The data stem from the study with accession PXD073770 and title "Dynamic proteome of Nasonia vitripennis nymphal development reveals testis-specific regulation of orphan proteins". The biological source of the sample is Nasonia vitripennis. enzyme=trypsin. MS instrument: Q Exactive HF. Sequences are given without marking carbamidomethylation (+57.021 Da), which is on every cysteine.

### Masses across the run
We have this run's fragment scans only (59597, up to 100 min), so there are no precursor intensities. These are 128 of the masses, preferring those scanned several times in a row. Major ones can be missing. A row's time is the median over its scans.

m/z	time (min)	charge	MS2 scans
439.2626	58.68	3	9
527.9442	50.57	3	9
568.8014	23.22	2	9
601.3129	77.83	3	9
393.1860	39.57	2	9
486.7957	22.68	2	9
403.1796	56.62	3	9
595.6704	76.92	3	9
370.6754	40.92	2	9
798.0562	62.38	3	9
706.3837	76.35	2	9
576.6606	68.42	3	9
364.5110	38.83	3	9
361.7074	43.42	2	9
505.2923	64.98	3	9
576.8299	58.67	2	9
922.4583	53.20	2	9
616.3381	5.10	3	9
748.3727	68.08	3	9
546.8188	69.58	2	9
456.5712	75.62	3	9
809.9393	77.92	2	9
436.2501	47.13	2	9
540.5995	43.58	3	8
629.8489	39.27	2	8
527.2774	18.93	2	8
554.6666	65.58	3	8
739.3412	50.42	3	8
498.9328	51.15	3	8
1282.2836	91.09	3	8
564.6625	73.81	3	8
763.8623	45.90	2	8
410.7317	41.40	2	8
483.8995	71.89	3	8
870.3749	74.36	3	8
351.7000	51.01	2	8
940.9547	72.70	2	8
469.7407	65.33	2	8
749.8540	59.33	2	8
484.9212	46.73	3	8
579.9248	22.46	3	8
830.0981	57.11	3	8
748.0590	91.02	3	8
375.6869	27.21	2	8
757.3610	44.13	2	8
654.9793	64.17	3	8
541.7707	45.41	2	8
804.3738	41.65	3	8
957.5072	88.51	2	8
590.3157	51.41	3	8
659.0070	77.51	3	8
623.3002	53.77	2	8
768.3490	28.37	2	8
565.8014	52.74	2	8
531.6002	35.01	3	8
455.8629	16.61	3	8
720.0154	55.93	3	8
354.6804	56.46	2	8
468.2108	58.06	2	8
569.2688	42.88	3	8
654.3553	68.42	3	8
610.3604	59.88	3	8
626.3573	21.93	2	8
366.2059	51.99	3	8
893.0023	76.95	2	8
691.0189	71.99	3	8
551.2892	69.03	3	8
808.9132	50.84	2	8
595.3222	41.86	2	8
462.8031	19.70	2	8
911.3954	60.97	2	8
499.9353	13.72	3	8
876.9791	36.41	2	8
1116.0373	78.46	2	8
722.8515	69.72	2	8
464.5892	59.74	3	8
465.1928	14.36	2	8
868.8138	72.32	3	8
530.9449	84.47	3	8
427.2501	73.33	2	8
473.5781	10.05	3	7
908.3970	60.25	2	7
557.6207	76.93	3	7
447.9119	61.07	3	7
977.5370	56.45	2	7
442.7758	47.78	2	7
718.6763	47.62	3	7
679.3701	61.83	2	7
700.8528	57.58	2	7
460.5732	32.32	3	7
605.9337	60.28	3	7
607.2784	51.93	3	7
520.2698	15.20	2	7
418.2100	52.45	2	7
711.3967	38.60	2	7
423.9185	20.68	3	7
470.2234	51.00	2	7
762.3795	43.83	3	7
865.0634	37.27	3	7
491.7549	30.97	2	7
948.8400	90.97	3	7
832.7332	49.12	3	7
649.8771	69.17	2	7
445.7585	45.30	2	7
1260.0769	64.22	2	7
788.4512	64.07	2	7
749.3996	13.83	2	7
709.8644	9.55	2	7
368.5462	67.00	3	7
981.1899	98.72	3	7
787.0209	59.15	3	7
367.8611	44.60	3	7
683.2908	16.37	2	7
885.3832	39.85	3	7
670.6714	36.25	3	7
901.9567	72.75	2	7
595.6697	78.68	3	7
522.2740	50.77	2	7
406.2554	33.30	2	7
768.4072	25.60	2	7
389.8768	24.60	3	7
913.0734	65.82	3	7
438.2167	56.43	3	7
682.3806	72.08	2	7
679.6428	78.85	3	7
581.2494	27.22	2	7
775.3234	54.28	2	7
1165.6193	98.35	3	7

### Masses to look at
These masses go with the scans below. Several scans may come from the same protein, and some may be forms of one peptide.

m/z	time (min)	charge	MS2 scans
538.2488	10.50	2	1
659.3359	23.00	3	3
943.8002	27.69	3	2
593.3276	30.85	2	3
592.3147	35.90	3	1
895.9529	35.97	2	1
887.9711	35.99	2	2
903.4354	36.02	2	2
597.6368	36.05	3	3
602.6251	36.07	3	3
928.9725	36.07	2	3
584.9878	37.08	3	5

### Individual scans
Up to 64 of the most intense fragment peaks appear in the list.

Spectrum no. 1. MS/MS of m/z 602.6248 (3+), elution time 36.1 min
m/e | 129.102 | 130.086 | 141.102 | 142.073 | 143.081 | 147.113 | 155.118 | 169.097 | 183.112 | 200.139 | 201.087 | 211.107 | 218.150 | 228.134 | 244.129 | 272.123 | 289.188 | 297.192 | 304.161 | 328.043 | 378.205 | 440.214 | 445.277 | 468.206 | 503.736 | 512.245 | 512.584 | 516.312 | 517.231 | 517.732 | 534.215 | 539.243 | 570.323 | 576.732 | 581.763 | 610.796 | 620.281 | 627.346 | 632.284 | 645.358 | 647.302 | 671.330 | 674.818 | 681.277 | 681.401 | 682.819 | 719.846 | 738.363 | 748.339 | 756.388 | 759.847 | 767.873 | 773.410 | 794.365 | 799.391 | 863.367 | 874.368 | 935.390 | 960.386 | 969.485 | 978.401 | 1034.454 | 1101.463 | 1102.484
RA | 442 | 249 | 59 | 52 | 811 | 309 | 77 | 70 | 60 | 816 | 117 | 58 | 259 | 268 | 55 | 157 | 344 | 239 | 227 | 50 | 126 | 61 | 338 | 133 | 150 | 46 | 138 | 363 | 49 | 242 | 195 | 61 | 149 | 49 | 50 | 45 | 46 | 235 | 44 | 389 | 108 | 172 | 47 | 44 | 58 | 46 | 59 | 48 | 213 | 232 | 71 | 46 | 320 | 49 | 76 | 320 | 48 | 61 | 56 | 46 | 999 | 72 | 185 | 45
Ranked matches:
1) AAEPAKIEAVQEAGVAAK plus an iron(III) ion in place of three protons (+52.911 Da), site not determined: highly likely
Assigned peaks: 129.10 y1-H2O, 130.09 y1-NH3, 141.10 int. PA-CO, 143.08 b2, 147.11 y1, 169.10 int. PA, 200.14 y2-H2O, 201.09 int. AE, 218.15 y2, 228.13 int. VQ, 244.13 a3, 272.12 b3, 289.19 y3, 297.19 int. PAK, 378.21 y8-H2O++, 440.21 b5, 445.28 y5, 516.31 y6, 517.23 b10++, 627.35 y7-H2O, 645.36 y7, 674.82 y13-H2O++, 681.40 b7, 756.39 y8-NH3, 767.87 y15++, 773.41 y8

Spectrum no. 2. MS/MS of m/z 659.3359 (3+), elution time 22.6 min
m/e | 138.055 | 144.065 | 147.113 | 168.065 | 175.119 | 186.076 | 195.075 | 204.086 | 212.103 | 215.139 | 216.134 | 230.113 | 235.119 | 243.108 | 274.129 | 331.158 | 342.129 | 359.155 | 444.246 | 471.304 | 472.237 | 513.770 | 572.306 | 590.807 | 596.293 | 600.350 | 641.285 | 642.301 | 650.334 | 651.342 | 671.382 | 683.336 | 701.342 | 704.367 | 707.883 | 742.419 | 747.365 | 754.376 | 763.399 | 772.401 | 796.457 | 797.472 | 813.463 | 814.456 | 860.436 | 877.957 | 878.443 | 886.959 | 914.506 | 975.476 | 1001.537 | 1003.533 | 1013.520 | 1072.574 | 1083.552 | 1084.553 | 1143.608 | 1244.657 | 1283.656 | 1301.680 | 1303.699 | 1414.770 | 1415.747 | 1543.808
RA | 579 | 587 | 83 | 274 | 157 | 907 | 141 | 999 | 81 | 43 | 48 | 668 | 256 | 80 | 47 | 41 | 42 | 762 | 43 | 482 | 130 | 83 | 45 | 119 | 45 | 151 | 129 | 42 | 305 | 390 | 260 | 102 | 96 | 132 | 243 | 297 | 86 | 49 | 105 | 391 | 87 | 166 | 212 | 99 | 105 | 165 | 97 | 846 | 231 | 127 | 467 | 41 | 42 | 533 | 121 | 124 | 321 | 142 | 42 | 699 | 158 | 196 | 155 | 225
Ranked matches:
1) TQEIGTAASTAAAEPAKR with O-linked sugar of composition HexNAc1 (+203.079 Da); the site is not settled: highly likely
Assigned peaks: 138.06 oxonium HexNAc fragment, 144.07 oxonium HexNAc fragment, 168.07 oxonium HexNAc-2H2O, 175.12 y1, 186.08 oxonium HexNAc-H2O, 204.09 oxonium HexNAc, 212.10 b2-H2O, 230.11 b2, 331.16 a3, 342.13 b3-NH3, 359.16 b3, 444.25 a4, 471.30 y4, 472.24 b4, 572.31 y12++, 600.35 y5, 651.34 y14++, 671.38 y6, 683.34 b7-H2O, 701.34 b7, 707.88 y15++, 742.42 y7, 754.38 b8-H2O, 763.40 y16-H2O++, 772.40 y16++, 813.46 y8, 886.96 Y0++, 914.51 y9, 1001.54 y10, 1072.57 y11, 1143.61 y12, 1244.66 y13, 1283.66 y14-H2O, 1301.68 y14, 1414.77 y15, 1543.81 y16

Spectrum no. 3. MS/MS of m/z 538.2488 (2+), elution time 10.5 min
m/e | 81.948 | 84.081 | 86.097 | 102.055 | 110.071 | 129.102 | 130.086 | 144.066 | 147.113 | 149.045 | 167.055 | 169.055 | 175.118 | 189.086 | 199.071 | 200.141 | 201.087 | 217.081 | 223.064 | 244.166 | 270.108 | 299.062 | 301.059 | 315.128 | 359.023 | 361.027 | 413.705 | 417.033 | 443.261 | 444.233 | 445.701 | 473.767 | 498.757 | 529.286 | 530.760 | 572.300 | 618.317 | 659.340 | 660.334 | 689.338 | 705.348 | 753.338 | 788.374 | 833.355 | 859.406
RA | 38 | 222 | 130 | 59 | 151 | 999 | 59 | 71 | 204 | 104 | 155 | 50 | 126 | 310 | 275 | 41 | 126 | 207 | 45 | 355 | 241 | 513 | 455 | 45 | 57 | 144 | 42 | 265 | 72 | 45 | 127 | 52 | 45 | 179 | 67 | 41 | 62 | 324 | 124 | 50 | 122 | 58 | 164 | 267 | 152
Ranked matches:
1) DTAESEAQPK: almost certain
Assigned peaks: 84.08 immonium K-NH3, 102.06 immonium E, 129.10 y1-H2O, 130.09 y1-NH3, 147.11 y1, 189.09 a2, 199.07 b2-H2O, 217.08 b2, 244.17 y2, 270.11 b3-H2O, 443.26 y4, 572.30 y5, 659.34 y6, 788.37 y7, 859.41 y8

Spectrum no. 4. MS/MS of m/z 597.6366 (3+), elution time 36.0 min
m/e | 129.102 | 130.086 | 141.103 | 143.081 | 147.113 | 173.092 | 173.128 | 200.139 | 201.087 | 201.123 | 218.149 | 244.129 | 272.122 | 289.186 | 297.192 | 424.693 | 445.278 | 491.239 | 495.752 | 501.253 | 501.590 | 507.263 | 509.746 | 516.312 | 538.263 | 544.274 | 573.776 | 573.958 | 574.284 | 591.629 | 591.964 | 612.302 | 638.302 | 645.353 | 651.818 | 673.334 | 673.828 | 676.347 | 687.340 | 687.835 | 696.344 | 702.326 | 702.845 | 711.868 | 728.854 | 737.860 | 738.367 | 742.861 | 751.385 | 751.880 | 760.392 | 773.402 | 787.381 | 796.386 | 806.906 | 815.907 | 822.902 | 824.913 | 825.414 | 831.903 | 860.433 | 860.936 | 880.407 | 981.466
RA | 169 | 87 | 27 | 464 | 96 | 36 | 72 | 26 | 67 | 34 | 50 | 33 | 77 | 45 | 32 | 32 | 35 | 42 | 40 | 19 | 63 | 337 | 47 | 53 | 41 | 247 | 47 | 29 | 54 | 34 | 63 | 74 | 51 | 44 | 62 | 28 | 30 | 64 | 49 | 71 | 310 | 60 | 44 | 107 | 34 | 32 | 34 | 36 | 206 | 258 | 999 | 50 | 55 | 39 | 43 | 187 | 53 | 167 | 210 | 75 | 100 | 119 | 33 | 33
Against scan 1, the neutral mass is about 14.96 Da lighter. Recurring here: that scan's b2, b3, y1, y2, y3, y5, y6 and y7. Moved by the same mass, divided by the ion's charge: scan 1's b10++ to 509.75, y15++ to 760.39.
Ranked matches:
1) AAEPAKIEAVQEAGVAAK with a calcium ion in place of two protons (+37.947 Da) (unlocalised): highly likely
Assigned peaks: 129.10 y1-H2O, 130.09 y1-NH3, 143.08 b2, 147.11 y1, 173.09 int. AE-CO, 200.14 y2-H2O, 201.09 int. AE, 201.12 y2-NH3, 218.15 y2, 244.13 a3, 272.12 b3, 289.19 y3, 297.19 int. PAK, 424.69 b8++, 445.28 y5, 507.26 y15+++, 509.75 b10++, 516.31 y6, 573.78 b11++, 573.96 y17+++, 591.63 p-H2O+++, 591.96 p-NH3+++, 612.30 y12++, 638.30 b12++, 645.35 y7, 676.35 y13++, 702.33 b14++, 711.87 y14++, 742.86 b15-H2O++, 751.39 y15-H2O++, 751.88 y15-NH3++, 760.39 y15++, 787.38 b16++, 815.91 y16-H2O++, 822.90 b17++, 824.91 y16++, 825.41 y16++ iso1, 860.43 y17++, 860.94 y17++ iso1

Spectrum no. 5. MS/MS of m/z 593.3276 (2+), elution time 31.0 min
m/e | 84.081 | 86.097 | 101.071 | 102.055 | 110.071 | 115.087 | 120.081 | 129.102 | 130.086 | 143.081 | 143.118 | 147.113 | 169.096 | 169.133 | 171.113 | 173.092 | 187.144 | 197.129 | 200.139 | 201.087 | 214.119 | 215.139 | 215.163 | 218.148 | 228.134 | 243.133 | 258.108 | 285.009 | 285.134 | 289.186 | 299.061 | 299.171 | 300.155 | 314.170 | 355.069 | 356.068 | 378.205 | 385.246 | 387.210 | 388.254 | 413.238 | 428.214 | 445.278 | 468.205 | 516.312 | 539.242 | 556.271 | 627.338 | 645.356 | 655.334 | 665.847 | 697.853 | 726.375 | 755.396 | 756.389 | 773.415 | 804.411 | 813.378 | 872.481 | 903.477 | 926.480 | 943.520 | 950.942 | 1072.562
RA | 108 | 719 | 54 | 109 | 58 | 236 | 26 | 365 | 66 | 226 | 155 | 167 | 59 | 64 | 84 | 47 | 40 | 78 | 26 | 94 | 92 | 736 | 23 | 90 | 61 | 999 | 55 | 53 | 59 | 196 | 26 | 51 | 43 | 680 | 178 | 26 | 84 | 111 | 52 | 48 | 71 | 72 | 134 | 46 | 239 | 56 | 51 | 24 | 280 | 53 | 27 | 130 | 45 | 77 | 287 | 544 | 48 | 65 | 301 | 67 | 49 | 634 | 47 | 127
Compared with scan 4, this peptide measures about 605.25 Da lighter. Shared peaks include scan 4's y1, y2, y3, y5, y6 and y7.
Ranked matches:
1) IEAVQEAGVAAK: almost certain
Assigned peaks: 84.08 immonium K-NH3, 86.10 immonium L/I, 101.07 immonium Q, 102.06 immonium E, 115.09 int. AA-CO, 129.10 y1-H2O, 130.09 y1-NH3, 143.08 int. AA, 143.12 int. AV-CO, 147.11 y1, 171.11 int. AV, 173.09 int. EA-CO, 200.14 y2-H2O, 201.09 int. EA, 215.14 a2, 218.15 y2, 228.13 int. VQ, 243.13 b2, 258.11 int. QE, 289.19 y3, 299.17 int. AVQ, 300.16 int. EAV, 314.17 b3, 378.21 y8-H2O++, 385.25 a4, 387.21 y8++, 388.25 y4, 413.24 b4, 428.21 int. EAVQ, 445.28 y5, 516.31 y6, 645.36 y7, 755.40 y8-H2O, 756.39 y8-NH3, 773.42 y8, 872.48 y9, 943.52 y10, 1072.56 y11

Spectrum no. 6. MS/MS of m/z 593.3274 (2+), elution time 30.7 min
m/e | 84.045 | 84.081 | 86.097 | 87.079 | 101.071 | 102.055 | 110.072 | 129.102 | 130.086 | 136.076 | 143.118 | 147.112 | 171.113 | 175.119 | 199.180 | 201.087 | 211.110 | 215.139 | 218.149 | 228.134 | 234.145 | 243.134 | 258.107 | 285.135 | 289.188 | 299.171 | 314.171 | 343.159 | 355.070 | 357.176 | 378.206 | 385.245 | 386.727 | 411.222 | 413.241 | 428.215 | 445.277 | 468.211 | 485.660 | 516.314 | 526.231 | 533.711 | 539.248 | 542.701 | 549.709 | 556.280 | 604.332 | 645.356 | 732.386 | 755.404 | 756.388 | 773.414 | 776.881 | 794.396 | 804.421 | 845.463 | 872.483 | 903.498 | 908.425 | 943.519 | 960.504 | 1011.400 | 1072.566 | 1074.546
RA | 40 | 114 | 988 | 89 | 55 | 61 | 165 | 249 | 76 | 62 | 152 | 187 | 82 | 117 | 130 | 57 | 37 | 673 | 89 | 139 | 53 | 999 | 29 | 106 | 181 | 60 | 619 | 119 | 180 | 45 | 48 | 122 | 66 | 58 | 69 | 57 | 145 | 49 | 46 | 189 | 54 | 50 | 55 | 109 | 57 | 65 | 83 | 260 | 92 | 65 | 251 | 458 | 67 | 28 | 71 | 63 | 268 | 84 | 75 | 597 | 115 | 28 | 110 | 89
Same precursor as scan 5 and at about the same time. Recurring here: that scan's y3, y5, y6, y7, y8, y9, y10 and y11.
Ranked matches:
1) IEAVQEAGVAAK: almost certain
Assigned peaks: 84.05 immonium E-H2O, 84.08 immonium K-NH3, 86.10 immonium L/I, 101.07 immonium Q, 102.06 immonium E, 129.10 y1-H2O, 130.09 y1-NH3, 143.12 int. AV-CO, 147.11 y1, 171.11 int. AV, 201.09 int. EA, 215.14 a2, 218.15 y2, 228.13 int. VQ, 243.13 b2, 258.11 int. QE, 289.19 y3, 299.17 int. AVQ, 314.17 b3, 357.18 int. VQE, 378.21 y8-H2O++, 385.25 a4, 413.24 b4, 428.22 int. EAVQ, 445.28 y5, 516.31 y6, 645.36 y7, 755.40 y8-H2O, 756.39 y8-NH3, 773.41 y8, 872.48 y9, 943.52 y10, 1072.57 y11

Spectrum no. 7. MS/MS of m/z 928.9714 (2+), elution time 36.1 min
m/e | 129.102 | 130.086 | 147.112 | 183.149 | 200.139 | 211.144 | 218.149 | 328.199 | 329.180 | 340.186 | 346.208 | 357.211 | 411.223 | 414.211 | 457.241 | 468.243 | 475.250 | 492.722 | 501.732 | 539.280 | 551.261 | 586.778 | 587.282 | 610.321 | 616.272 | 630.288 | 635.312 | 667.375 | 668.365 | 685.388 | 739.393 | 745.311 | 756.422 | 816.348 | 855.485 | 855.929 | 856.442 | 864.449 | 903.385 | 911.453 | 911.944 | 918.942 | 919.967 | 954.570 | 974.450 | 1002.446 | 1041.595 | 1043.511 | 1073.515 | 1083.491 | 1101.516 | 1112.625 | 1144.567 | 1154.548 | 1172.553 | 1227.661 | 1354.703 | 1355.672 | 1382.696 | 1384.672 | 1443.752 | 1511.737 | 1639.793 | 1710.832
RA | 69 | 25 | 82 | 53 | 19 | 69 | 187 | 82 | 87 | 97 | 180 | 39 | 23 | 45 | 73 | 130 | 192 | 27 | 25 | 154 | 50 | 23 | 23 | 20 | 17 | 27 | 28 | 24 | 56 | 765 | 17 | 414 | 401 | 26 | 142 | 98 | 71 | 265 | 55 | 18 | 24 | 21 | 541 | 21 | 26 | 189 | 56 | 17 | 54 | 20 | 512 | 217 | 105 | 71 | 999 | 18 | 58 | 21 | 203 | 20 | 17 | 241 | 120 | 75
Ranked matches:
1) EQRSEDASVVAPIEQAK: almost certain
Assigned peaks: 129.10 y1-H2O, 130.09 y1-NH3, 147.11 y1, 183.15 int. PI-CO, 200.14 y2-H2O, 211.14 int. PI, 218.15 y2, 328.20 y3-H2O, 329.18 y3-NH3, 340.19 int. PIE, 346.21 y3, 357.21 int. ASVV, 411.22 int. APIE, 414.21 b3, 457.24 y4-H2O, 468.24 int. PIEQ, 475.25 y4, 492.72 b9-H2O++, 501.73 b9++, 539.28 int. PIEQA, 551.26 b10++, 586.78 b11++, 587.28 b11++ iso1, 630.29 b5, 635.31 b12++, 667.38 y6-H2O, 668.37 y6-NH3, 685.39 y6, 739.39 y7-NH3, 745.31 b6, 756.42 y7, 816.35 b7, 855.49 y8, 855.93 b16++, 864.45 y16++, 903.39 b8, 919.97 p-H2O++, 954.57 y9, 974.45 a9, 1002.45 b9, 1041.60 y10, 1073.52 a10, 1083.49 b10-H2O, 1101.52 b10, 1112.63 y11, 1144.57 a11, 1154.55 b11-H2O, 1172.55 b11, 1227.66 y12, 1354.70 a13, 1382.70 b13, 1443.75 y14, 1511.74 b14, 1639.79 b15, 1710.83 b16

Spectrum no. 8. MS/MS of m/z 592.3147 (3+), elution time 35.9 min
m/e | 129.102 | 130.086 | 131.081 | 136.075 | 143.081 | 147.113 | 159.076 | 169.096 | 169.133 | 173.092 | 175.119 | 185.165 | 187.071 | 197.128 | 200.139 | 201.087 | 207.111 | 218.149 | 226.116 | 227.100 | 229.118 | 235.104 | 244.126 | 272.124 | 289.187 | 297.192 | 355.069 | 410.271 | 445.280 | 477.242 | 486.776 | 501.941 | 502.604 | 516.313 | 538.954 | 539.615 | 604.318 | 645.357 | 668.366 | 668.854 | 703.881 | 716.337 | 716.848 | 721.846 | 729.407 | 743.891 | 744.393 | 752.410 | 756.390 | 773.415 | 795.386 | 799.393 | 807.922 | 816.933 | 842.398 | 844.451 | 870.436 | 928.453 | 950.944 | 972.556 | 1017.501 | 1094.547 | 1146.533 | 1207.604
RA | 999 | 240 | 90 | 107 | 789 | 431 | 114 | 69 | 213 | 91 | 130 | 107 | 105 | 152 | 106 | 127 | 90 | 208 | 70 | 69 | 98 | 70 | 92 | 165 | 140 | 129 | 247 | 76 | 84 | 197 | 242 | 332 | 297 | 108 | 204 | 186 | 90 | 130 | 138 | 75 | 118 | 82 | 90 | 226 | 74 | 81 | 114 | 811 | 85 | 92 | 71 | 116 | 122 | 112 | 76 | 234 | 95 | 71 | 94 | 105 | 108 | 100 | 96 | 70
Relative to scan 4, the neutral mass is about 15.97 Da lighter. Recurring here: scan 4's b2, b3, y1, y2, y3, y5, y6 and y7. Moved by the same mass, divided by the ion's charge: scan 4's y12++ to 604.32, y13++ to 668.37, y14++ to 703.88, y15++ to 752.41, y15+++ to 501.94.
Ranked matches:
1) AAEPAKIEAVQEAGVAAK + a sodium ion in place of a proton (+21.982 Da) (site open): highly likely
Assigned peaks: 129.10 y1-H2O, 130.09 y1-NH3, 143.08 b2, 147.11 y1, 200.14 y2-H2O, 218.15 y2, 244.13 a3, 272.12 b3, 289.19 y3, 297.19 int. PAK, 445.28 y5, 501.94 y15+++, 516.31 y6, 604.32 y12++, 645.36 y7, 668.37 y13++, 703.88 y14++, 752.41 y15++, 756.39 y8-NH3, 773.42 y8, 807.92 y16-H2O++, 816.93 y16++, 1094.55 y11

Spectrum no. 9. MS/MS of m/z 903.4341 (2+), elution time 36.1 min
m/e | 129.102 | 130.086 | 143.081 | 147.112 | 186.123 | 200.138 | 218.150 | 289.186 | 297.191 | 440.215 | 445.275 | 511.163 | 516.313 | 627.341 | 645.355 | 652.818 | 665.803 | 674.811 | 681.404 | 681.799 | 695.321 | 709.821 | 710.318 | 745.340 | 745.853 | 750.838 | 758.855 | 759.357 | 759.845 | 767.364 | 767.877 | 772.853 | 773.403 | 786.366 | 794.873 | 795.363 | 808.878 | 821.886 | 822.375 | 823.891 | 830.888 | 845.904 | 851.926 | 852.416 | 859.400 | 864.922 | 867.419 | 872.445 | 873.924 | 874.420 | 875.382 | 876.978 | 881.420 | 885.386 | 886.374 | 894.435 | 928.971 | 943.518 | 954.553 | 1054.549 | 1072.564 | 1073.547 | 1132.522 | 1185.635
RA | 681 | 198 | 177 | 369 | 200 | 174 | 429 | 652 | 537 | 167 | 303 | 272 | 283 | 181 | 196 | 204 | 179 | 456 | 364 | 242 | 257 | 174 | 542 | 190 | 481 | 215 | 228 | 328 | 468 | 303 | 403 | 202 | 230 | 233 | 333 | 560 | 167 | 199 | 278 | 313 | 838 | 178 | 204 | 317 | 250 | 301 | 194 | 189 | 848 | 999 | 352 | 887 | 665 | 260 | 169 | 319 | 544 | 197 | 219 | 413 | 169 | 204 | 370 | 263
Same neutral mass as scan 1, at another charge and at about the same time. Shared peaks include that scan's y1, y2, y3, y5, y6, y7, y8 and y15++.
Ranked matches:
1) AAEPAKIEAVQEAGVAAK and an iron(III) ion in place of three protons (+52.911 Da), position not fixed by the fragments: highly likely
Assigned peaks: 129.10 y1-H2O, 130.09 y1-NH3, 143.08 b2, 147.11 y1, 200.14 y2-H2O, 218.15 y2, 289.19 y3, 297.19 int. PAK, 440.22 b5, 445.28 y5, 516.31 y6, 627.34 y7-H2O, 645.36 y7, 681.40 b7, 709.82 b14++, 750.84 b15-NH3++, 759.36 b15++, 767.88 y15++, 773.40 y8, 794.87 b16++, 823.89 y16-NH3++, 859.40 y17-NH3++, 894.44 p-H2O++, 943.52 y10

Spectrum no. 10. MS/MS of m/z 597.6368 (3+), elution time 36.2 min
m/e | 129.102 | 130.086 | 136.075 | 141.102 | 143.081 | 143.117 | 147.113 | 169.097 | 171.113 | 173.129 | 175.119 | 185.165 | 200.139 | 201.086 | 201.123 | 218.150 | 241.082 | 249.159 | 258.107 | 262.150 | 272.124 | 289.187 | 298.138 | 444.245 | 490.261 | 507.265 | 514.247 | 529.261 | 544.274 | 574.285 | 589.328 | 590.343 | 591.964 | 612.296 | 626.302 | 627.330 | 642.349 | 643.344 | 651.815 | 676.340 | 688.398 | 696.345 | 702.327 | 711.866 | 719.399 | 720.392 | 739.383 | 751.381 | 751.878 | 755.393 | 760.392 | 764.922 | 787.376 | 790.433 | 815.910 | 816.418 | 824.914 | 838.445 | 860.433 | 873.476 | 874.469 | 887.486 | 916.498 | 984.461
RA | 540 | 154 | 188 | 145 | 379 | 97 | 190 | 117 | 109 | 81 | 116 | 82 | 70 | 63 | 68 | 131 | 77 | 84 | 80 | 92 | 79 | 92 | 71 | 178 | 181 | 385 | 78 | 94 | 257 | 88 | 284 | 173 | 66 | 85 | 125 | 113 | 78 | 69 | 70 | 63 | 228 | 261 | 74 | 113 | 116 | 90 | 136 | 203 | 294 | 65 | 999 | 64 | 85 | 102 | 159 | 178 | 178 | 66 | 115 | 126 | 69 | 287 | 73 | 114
The same precursor as scan 4 and at about the same time. Recurring here: scan 4's y2, y3, y12++, y14++, y15++, y15+++, y16++ and y17++.
Ranked matches:
1) AAEPAKIEAVQEAGVAAK with a calcium ion in place of two protons (+37.947 Da); the site is not settled: highly likely
Assigned peaks: 129.10 y1-H2O, 130.09 y1-NH3, 143.08 b2, 147.11 y1, 200.14 y2-H2O, 201.12 y2-NH3, 218.15 y2, 258.11 int. EAG, 272.12 b3, 289.19 y3, 298.14 int. AEP, 507.27 y15+++, 591.96 p-NH3+++, 612.30 y12++, 702.33 b14++, 711.87 y14++, 751.38 y15-H2O++, 751.88 y15-NH3++, 760.39 y15++, 787.38 b16++, 815.91 y16-H2O++, 816.42 y16-H2O++ iso1, 824.91 y16++, 860.43 y17++

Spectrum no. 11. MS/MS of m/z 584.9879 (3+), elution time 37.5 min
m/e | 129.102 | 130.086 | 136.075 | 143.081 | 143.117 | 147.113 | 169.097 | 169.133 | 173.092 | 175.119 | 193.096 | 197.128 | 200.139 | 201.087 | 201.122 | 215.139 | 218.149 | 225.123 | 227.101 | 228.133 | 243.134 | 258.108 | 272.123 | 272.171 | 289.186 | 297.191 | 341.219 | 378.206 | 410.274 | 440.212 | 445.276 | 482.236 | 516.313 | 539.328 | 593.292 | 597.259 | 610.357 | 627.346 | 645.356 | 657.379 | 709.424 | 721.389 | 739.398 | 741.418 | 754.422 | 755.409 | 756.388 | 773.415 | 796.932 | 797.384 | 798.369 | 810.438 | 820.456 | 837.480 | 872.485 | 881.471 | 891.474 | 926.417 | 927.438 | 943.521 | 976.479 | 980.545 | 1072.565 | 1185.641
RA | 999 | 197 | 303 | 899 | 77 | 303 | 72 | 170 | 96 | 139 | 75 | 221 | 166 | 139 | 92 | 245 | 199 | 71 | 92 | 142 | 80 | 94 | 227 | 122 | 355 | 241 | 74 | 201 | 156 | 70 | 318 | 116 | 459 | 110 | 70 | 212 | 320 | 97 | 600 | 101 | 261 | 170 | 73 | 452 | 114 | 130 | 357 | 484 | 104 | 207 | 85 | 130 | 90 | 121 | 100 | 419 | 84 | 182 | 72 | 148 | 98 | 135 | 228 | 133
Against scan 8, the neutral mass is about 21.98 Da lighter. Recurring here: that scan's b3, y1, y2, y3, y5, y6, y7 and y8. Moved by the same mass, divided by the ion's charge: scan 8's y11 to 1072.57, y13++ to 657.38, y15++ to 741.42.
Ranked matches:
1) AAEPAKIEAVQEAGVAAK: almost certain
Assigned peaks: 129.10 y1-H2O, 130.09 y1-NH3, 143.08 b2, 147.11 y1, 169.10 int. PA, 173.09 int. AE-CO, 200.14 y2-H2O, 201.09 int. AE, 201.12 y2-NH3, 215.14 int. IE-CO, 218.15 y2, 225.12 int. IE-H2O, 227.10 int. EP, 228.13 int. VQ, 243.13 int. IE, 258.11 int. QE, 272.12 b3, 289.19 y3, 297.19 int. PAK, 378.21 y8-H2O++, 410.27 int. PAKI, 440.21 b5, 445.28 y5, 516.31 y6, 610.36 int. PAKIEA, 627.35 y7-H2O, 645.36 y7, 657.38 y13++, 741.42 y15++, 755.41 y8-H2O, 756.39 y8-NH3, 773.42 y8, 796.93 y16-H2O++, 810.44 b8, 872.49 y9, 881.47 b9, 943.52 y10, 980.55 b10, 1072.57 y11, 1185.64 y12

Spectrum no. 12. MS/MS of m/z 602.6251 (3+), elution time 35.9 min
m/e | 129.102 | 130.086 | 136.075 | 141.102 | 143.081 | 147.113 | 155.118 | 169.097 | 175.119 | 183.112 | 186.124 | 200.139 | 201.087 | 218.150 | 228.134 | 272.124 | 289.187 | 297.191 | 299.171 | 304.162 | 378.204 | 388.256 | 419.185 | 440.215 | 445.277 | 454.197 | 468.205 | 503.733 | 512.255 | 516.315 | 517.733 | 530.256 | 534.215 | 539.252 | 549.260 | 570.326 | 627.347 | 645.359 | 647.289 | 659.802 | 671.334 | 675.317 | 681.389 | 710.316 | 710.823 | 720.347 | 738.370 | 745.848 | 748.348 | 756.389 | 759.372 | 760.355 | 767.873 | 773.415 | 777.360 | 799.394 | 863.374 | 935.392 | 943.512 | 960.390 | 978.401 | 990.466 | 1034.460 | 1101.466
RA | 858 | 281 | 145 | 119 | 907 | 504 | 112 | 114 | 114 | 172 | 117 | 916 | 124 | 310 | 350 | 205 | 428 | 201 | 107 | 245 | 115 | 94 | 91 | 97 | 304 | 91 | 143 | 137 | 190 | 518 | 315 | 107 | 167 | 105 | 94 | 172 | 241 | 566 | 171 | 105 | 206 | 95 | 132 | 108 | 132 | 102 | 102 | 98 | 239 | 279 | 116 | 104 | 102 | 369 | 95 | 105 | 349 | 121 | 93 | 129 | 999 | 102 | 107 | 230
The same neutral mass as scan 9, at another charge and at about the same time. The peaks in common include scan 9's y2, y3, y5, y6, y7, y8, y10 and y15++.
Ranked matches:
1) AAEPAKIEAVQEAGVAAK with an iron(III) ion in place of three protons (+52.911 Da); the site is not settled: highly likely
Assigned peaks: 129.10 y1-H2O, 130.09 y1-NH3, 141.10 int. PA-CO, 143.08 b2, 147.11 y1, 169.10 int. PA, 200.14 y2-H2O, 201.09 int. AE, 218.15 y2, 228.13 int. VQ, 272.12 b3, 289.19 y3, 297.19 int. PAK, 299.17 int. AVQ, 378.20 y8-H2O++, 388.26 y4, 440.22 b5, 445.28 y5, 512.26 y15+++, 516.32 y6, 627.35 y7-H2O, 645.36 y7, 675.32 y13-NH3++, 681.39 b7, 756.39 y8-NH3, 767.87 y15++, 773.42 y8, 943.51 y10

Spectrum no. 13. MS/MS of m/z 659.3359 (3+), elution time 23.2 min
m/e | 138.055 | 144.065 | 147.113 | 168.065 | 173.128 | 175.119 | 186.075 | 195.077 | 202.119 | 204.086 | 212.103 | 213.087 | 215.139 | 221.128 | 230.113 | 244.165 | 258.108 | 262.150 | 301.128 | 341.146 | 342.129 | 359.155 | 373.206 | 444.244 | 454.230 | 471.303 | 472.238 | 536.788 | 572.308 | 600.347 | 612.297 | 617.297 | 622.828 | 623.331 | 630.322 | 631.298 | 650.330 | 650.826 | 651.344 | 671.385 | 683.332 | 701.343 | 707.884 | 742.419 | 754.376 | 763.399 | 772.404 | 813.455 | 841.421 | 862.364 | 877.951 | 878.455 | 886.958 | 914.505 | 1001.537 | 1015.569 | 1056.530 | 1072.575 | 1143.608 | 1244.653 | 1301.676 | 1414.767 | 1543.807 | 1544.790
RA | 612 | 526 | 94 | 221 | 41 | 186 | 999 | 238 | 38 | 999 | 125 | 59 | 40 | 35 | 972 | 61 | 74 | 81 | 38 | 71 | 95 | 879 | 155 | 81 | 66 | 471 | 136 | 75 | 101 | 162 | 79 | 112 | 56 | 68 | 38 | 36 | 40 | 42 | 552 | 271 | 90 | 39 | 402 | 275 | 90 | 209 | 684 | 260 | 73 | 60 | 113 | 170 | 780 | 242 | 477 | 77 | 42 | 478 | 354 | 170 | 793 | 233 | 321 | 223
Ranked matches:
1) TQEIGTAASTAAAEPAKR with O-linked sugar of composition HexNAc1 (+203.079 Da); the site is not settled: highly likely
Assigned peaks: 138.06 oxonium HexNAc fragment, 144.07 oxonium HexNAc fragment, 168.07 oxonium HexNAc-2H2O, 175.12 y1, 186.08 oxonium HexNAc-H2O, 202.12 a2, 204.09 oxonium HexNAc, 212.10 b2-H2O, 213.09 b2-NH3, 230.11 b2, 258.11 int. QE, 341.15 b3-H2O, 342.13 b3-NH3, 359.16 b3, 444.24 a4, 454.23 b4-H2O, 471.30 y4, 472.24 b4, 536.79 y11++, 572.31 y12++, 600.35 y5, 612.30 b6-H2O, 622.83 y13++, 623.33 y13++ iso1, 651.34 y14++, 671.39 y6, 683.33 b7-H2O, 701.34 b7, 707.88 y15++, 742.42 y7, 754.38 b8-H2O, 763.40 y16-H2O++, 772.40 y16++, 813.46 y8, 886.96 Y0++, 914.51 y9, 1001.54 y10, 1072.58 y11, 1143.61 y12, 1244.65 y13, 1301.68 y14, 1414.77 y15, 1543.81 y16

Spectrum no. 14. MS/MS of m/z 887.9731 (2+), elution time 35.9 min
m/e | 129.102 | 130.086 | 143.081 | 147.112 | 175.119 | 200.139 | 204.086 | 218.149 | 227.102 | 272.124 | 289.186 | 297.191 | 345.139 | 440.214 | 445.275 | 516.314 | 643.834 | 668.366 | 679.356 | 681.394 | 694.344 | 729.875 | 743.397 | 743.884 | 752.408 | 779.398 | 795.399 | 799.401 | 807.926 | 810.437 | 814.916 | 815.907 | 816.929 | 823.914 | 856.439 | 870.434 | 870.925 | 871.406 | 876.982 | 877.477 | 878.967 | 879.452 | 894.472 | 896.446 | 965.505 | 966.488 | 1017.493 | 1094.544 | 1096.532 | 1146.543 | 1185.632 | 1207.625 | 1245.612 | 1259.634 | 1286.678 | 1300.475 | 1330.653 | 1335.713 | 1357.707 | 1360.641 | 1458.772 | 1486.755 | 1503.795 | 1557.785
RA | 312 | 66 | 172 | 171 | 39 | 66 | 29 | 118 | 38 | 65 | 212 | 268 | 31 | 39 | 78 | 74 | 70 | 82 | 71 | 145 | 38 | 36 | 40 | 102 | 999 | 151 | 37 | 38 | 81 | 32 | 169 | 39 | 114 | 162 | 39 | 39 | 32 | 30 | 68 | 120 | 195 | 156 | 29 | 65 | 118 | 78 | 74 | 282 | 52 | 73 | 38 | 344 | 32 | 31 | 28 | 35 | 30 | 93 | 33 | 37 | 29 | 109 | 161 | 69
The same neutral mass as scan 8, at another charge and at about the same time. A modification may sit on another residue here, which would move the fragments between the two sites. Shared peaks include that scan's y2, y3, y5, y6, y11, y13++, y15++ and y16++.
Ranked matches:
1) AAEPAKIEAVQEAGVAAK with a sodium ion in place of a proton (+21.982 Da); the site is not settled: highly likely
Assigned peaks: 129.10 y1-H2O, 130.09 y1-NH3, 143.08 b2, 147.11 y1, 200.14 y2-H2O, 218.15 y2, 227.10 int. EP, 272.12 b3, 289.19 y3, 297.19 int. PAK, 440.21 b5, 445.28 y5, 516.31 y6, 668.37 y13++, 681.39 b7, 694.34 b14++, 743.40 y15-H2O++, 743.88 b15++, 752.41 y15++, 779.40 b16++, 795.40 y8, 807.93 y16-H2O++, 810.44 b8, 814.92 b17++, 816.93 y16++, 878.97 p-H2O++, 879.45 p-NH3++, 894.47 y9, 965.51 y10, 1094.54 y11, 1207.63 y12, 1259.63 b12, 1330.65 b13, 1335.71 y13, 1486.76 b15, 1503.80 y15, 1557.79 b16

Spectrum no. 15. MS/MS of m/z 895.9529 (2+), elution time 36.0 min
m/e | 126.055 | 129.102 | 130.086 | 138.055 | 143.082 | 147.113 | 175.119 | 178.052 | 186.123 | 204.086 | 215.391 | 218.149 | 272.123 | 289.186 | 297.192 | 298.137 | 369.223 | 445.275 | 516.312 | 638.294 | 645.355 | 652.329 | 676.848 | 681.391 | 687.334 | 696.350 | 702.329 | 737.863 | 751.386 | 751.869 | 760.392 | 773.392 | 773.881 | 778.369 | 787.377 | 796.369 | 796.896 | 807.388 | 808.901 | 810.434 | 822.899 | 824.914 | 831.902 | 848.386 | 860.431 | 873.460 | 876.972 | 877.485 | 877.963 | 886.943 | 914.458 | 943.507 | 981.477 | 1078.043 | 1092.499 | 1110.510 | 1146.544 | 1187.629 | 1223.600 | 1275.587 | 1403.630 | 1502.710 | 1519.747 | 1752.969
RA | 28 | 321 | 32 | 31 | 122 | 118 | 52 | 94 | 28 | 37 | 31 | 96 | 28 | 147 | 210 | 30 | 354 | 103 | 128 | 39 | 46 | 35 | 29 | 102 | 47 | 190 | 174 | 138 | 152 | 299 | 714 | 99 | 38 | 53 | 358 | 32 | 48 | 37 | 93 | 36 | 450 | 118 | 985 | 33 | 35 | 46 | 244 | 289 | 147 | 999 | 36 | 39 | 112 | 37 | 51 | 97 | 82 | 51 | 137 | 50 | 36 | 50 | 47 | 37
Same neutral mass as scan 10, at another charge and at about the same time. Shared peaks include that scan's b14++, b16++, y1, y2, y3, y15++, y16++ and y17++.
Ranked matches:
1) AAEPAKIEAVQEAGVAAK with a calcium ion in place of two protons (+37.947 Da); the site is not settled: highly likely
Assigned peaks: 129.10 y1-H2O, 130.09 y1-NH3, 143.08 b2, 147.11 y1, 218.15 y2, 272.12 b3, 289.19 y3, 297.19 int. PAK, 298.14 int. AEP, 445.28 y5, 516.31 y6, 638.29 b12++, 645.36 y7, 681.39 b7, 702.33 b14++, 751.39 y15-H2O++, 751.87 b15++, 760.39 y15++, 778.37 b16-H2O++, 787.38 b16++, 822.90 b17++, 824.91 y16++, 848.39 b8, 860.43 y17++, 886.94 p-H2O++, 943.51 y10, 1092.50 y11-H2O, 1110.51 y11, 1146.54 b11, 1223.60 y12, 1275.59 b12, 1403.63 b14, 1502.71 b15

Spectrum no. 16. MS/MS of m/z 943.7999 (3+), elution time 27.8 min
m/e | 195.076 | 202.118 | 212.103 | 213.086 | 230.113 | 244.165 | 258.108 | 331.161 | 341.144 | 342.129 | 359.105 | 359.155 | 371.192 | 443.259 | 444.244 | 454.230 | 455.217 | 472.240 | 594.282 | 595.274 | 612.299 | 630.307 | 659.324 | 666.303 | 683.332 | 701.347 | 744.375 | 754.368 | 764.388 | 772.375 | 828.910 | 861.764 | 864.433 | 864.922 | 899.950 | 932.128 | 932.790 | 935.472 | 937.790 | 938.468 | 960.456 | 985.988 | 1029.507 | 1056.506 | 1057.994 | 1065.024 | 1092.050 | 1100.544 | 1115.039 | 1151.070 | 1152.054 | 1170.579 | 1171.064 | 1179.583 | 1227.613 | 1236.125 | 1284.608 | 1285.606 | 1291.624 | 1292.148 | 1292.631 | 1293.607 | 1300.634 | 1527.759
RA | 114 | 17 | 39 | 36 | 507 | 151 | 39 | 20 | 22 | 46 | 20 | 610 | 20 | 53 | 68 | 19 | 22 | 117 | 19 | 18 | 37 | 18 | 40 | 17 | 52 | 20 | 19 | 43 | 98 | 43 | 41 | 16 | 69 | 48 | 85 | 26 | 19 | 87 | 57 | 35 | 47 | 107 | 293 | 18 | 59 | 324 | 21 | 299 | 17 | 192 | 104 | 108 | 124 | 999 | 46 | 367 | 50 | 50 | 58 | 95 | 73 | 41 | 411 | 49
Compared with scan 3, this peptide measures about 1753.89 Da heavier. Shared peaks include scan 3's y2, y4 and y6.
Ranked matches:
1) TQEIGTAASTAAAEPAKRDTAESEAQPK: almost certain
Assigned peaks: 202.12 a2, 212.10 b2-H2O, 213.09 b2-NH3, 230.11 b2, 244.17 y2, 258.11 int. QE, 331.16 a3, 341.14 b3-H2O, 342.13 b3-NH3, 359.16 b3, 371.19 int. QEI, 443.26 y4, 444.24 a4, 454.23 b4-H2O, 455.22 b4-NH3, 472.24 b4, 612.30 b6-H2O, 630.31 b6, 659.32 y6, 683.33 b7-H2O, 701.35 b7, 754.37 b8-H2O, 764.39 y14++, 772.38 b8, 828.91 y15++, 864.43 y16++, 899.95 y17++, 935.47 b19++, 937.79 p-H2O+++, 960.46 b10, 985.99 b20++, 1029.51 y20++, 1056.51 y21-NH3++, 1065.02 y21++, 1100.54 y22++, 1151.07 y23++, 1170.58 y24-H2O++, 1171.06 y24-NH3++, 1179.58 y24++, 1227.61 y25-NH3++, 1236.13 y25++, 1284.61 b14-H2O, 1285.61 b14-NH3, 1291.62 y26-H2O++, 1292.15 y26-NH3++, 1293.61 b26++, 1300.63 y26++, 1527.76 y14

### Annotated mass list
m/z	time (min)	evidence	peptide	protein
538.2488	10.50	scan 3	DTAESEAQPK	Uncharacterized protein (A0A7M7IMA8)
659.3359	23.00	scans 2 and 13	TQEIGTAASTAAAEPAKR with O-linked sugar of composition HexNAc1 (+203.079 Da); the site is not settled	Uncharacterized protein (A0A7M7IMA8)
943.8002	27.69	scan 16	TQEIGTAASTAAAEPAKRDTAESEAQPK	Uncharacterized protein (A0A7M7IMA8)
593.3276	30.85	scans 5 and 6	IEAVQEAGVAAK	Uncharacterized protein (A0A7M7IMA8)
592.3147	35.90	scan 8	AAEPAKIEAVQEAGVAAK with a sodium ion in place of a proton (+21.982 Da); the site is not settled	Uncharacterized protein (A0A7M7IMA8)
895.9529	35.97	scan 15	AAEPAKIEAVQEAGVAAK with a calcium ion in place of two protons (+37.947 Da); the site is not settled	Uncharacterized protein (A0A7M7IMA8)
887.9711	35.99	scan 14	AAEPAKIEAVQEAGVAAK and a sodium ion in place of a proton (+21.982 Da), position not fixed by the fragments	Uncharacterized protein (A0A7M7IMA8)
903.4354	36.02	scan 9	AAEPAKIEAVQEAGVAAK and an iron(III) ion in place of three protons (+52.911 Da), position not fixed by the fragments	Uncharacterized protein (A0A7M7IMA8)
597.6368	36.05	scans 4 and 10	AAEPAKIEAVQEAGVAAK plus a calcium ion in place of two protons (+37.947 Da), site not determined	Uncharacterized protein (A0A7M7IMA8)
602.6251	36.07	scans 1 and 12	AAEPAKIEAVQEAGVAAK and an iron(III) ion in place of three protons (+52.911 Da), position not fixed by the fragments	Uncharacterized protein (A0A7M7IMA8)
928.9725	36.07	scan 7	EQRSEDASVVAPIEQAK	Uncharacterized protein (A0A7M7IMA8)
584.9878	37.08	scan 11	AAEPAKIEAVQEAGVAAK	Uncharacterized protein (A0A7M7IMA8)

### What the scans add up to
- Scans 1, 2, 3, 4, 5, 6, 7, 8, 9, 10, 11, 12, 13, 14, 15 and 16: 6 peptides of Uncharacterized protein (A0A7M7IMA8). These scans cover residues 301-363 of its 524 residues.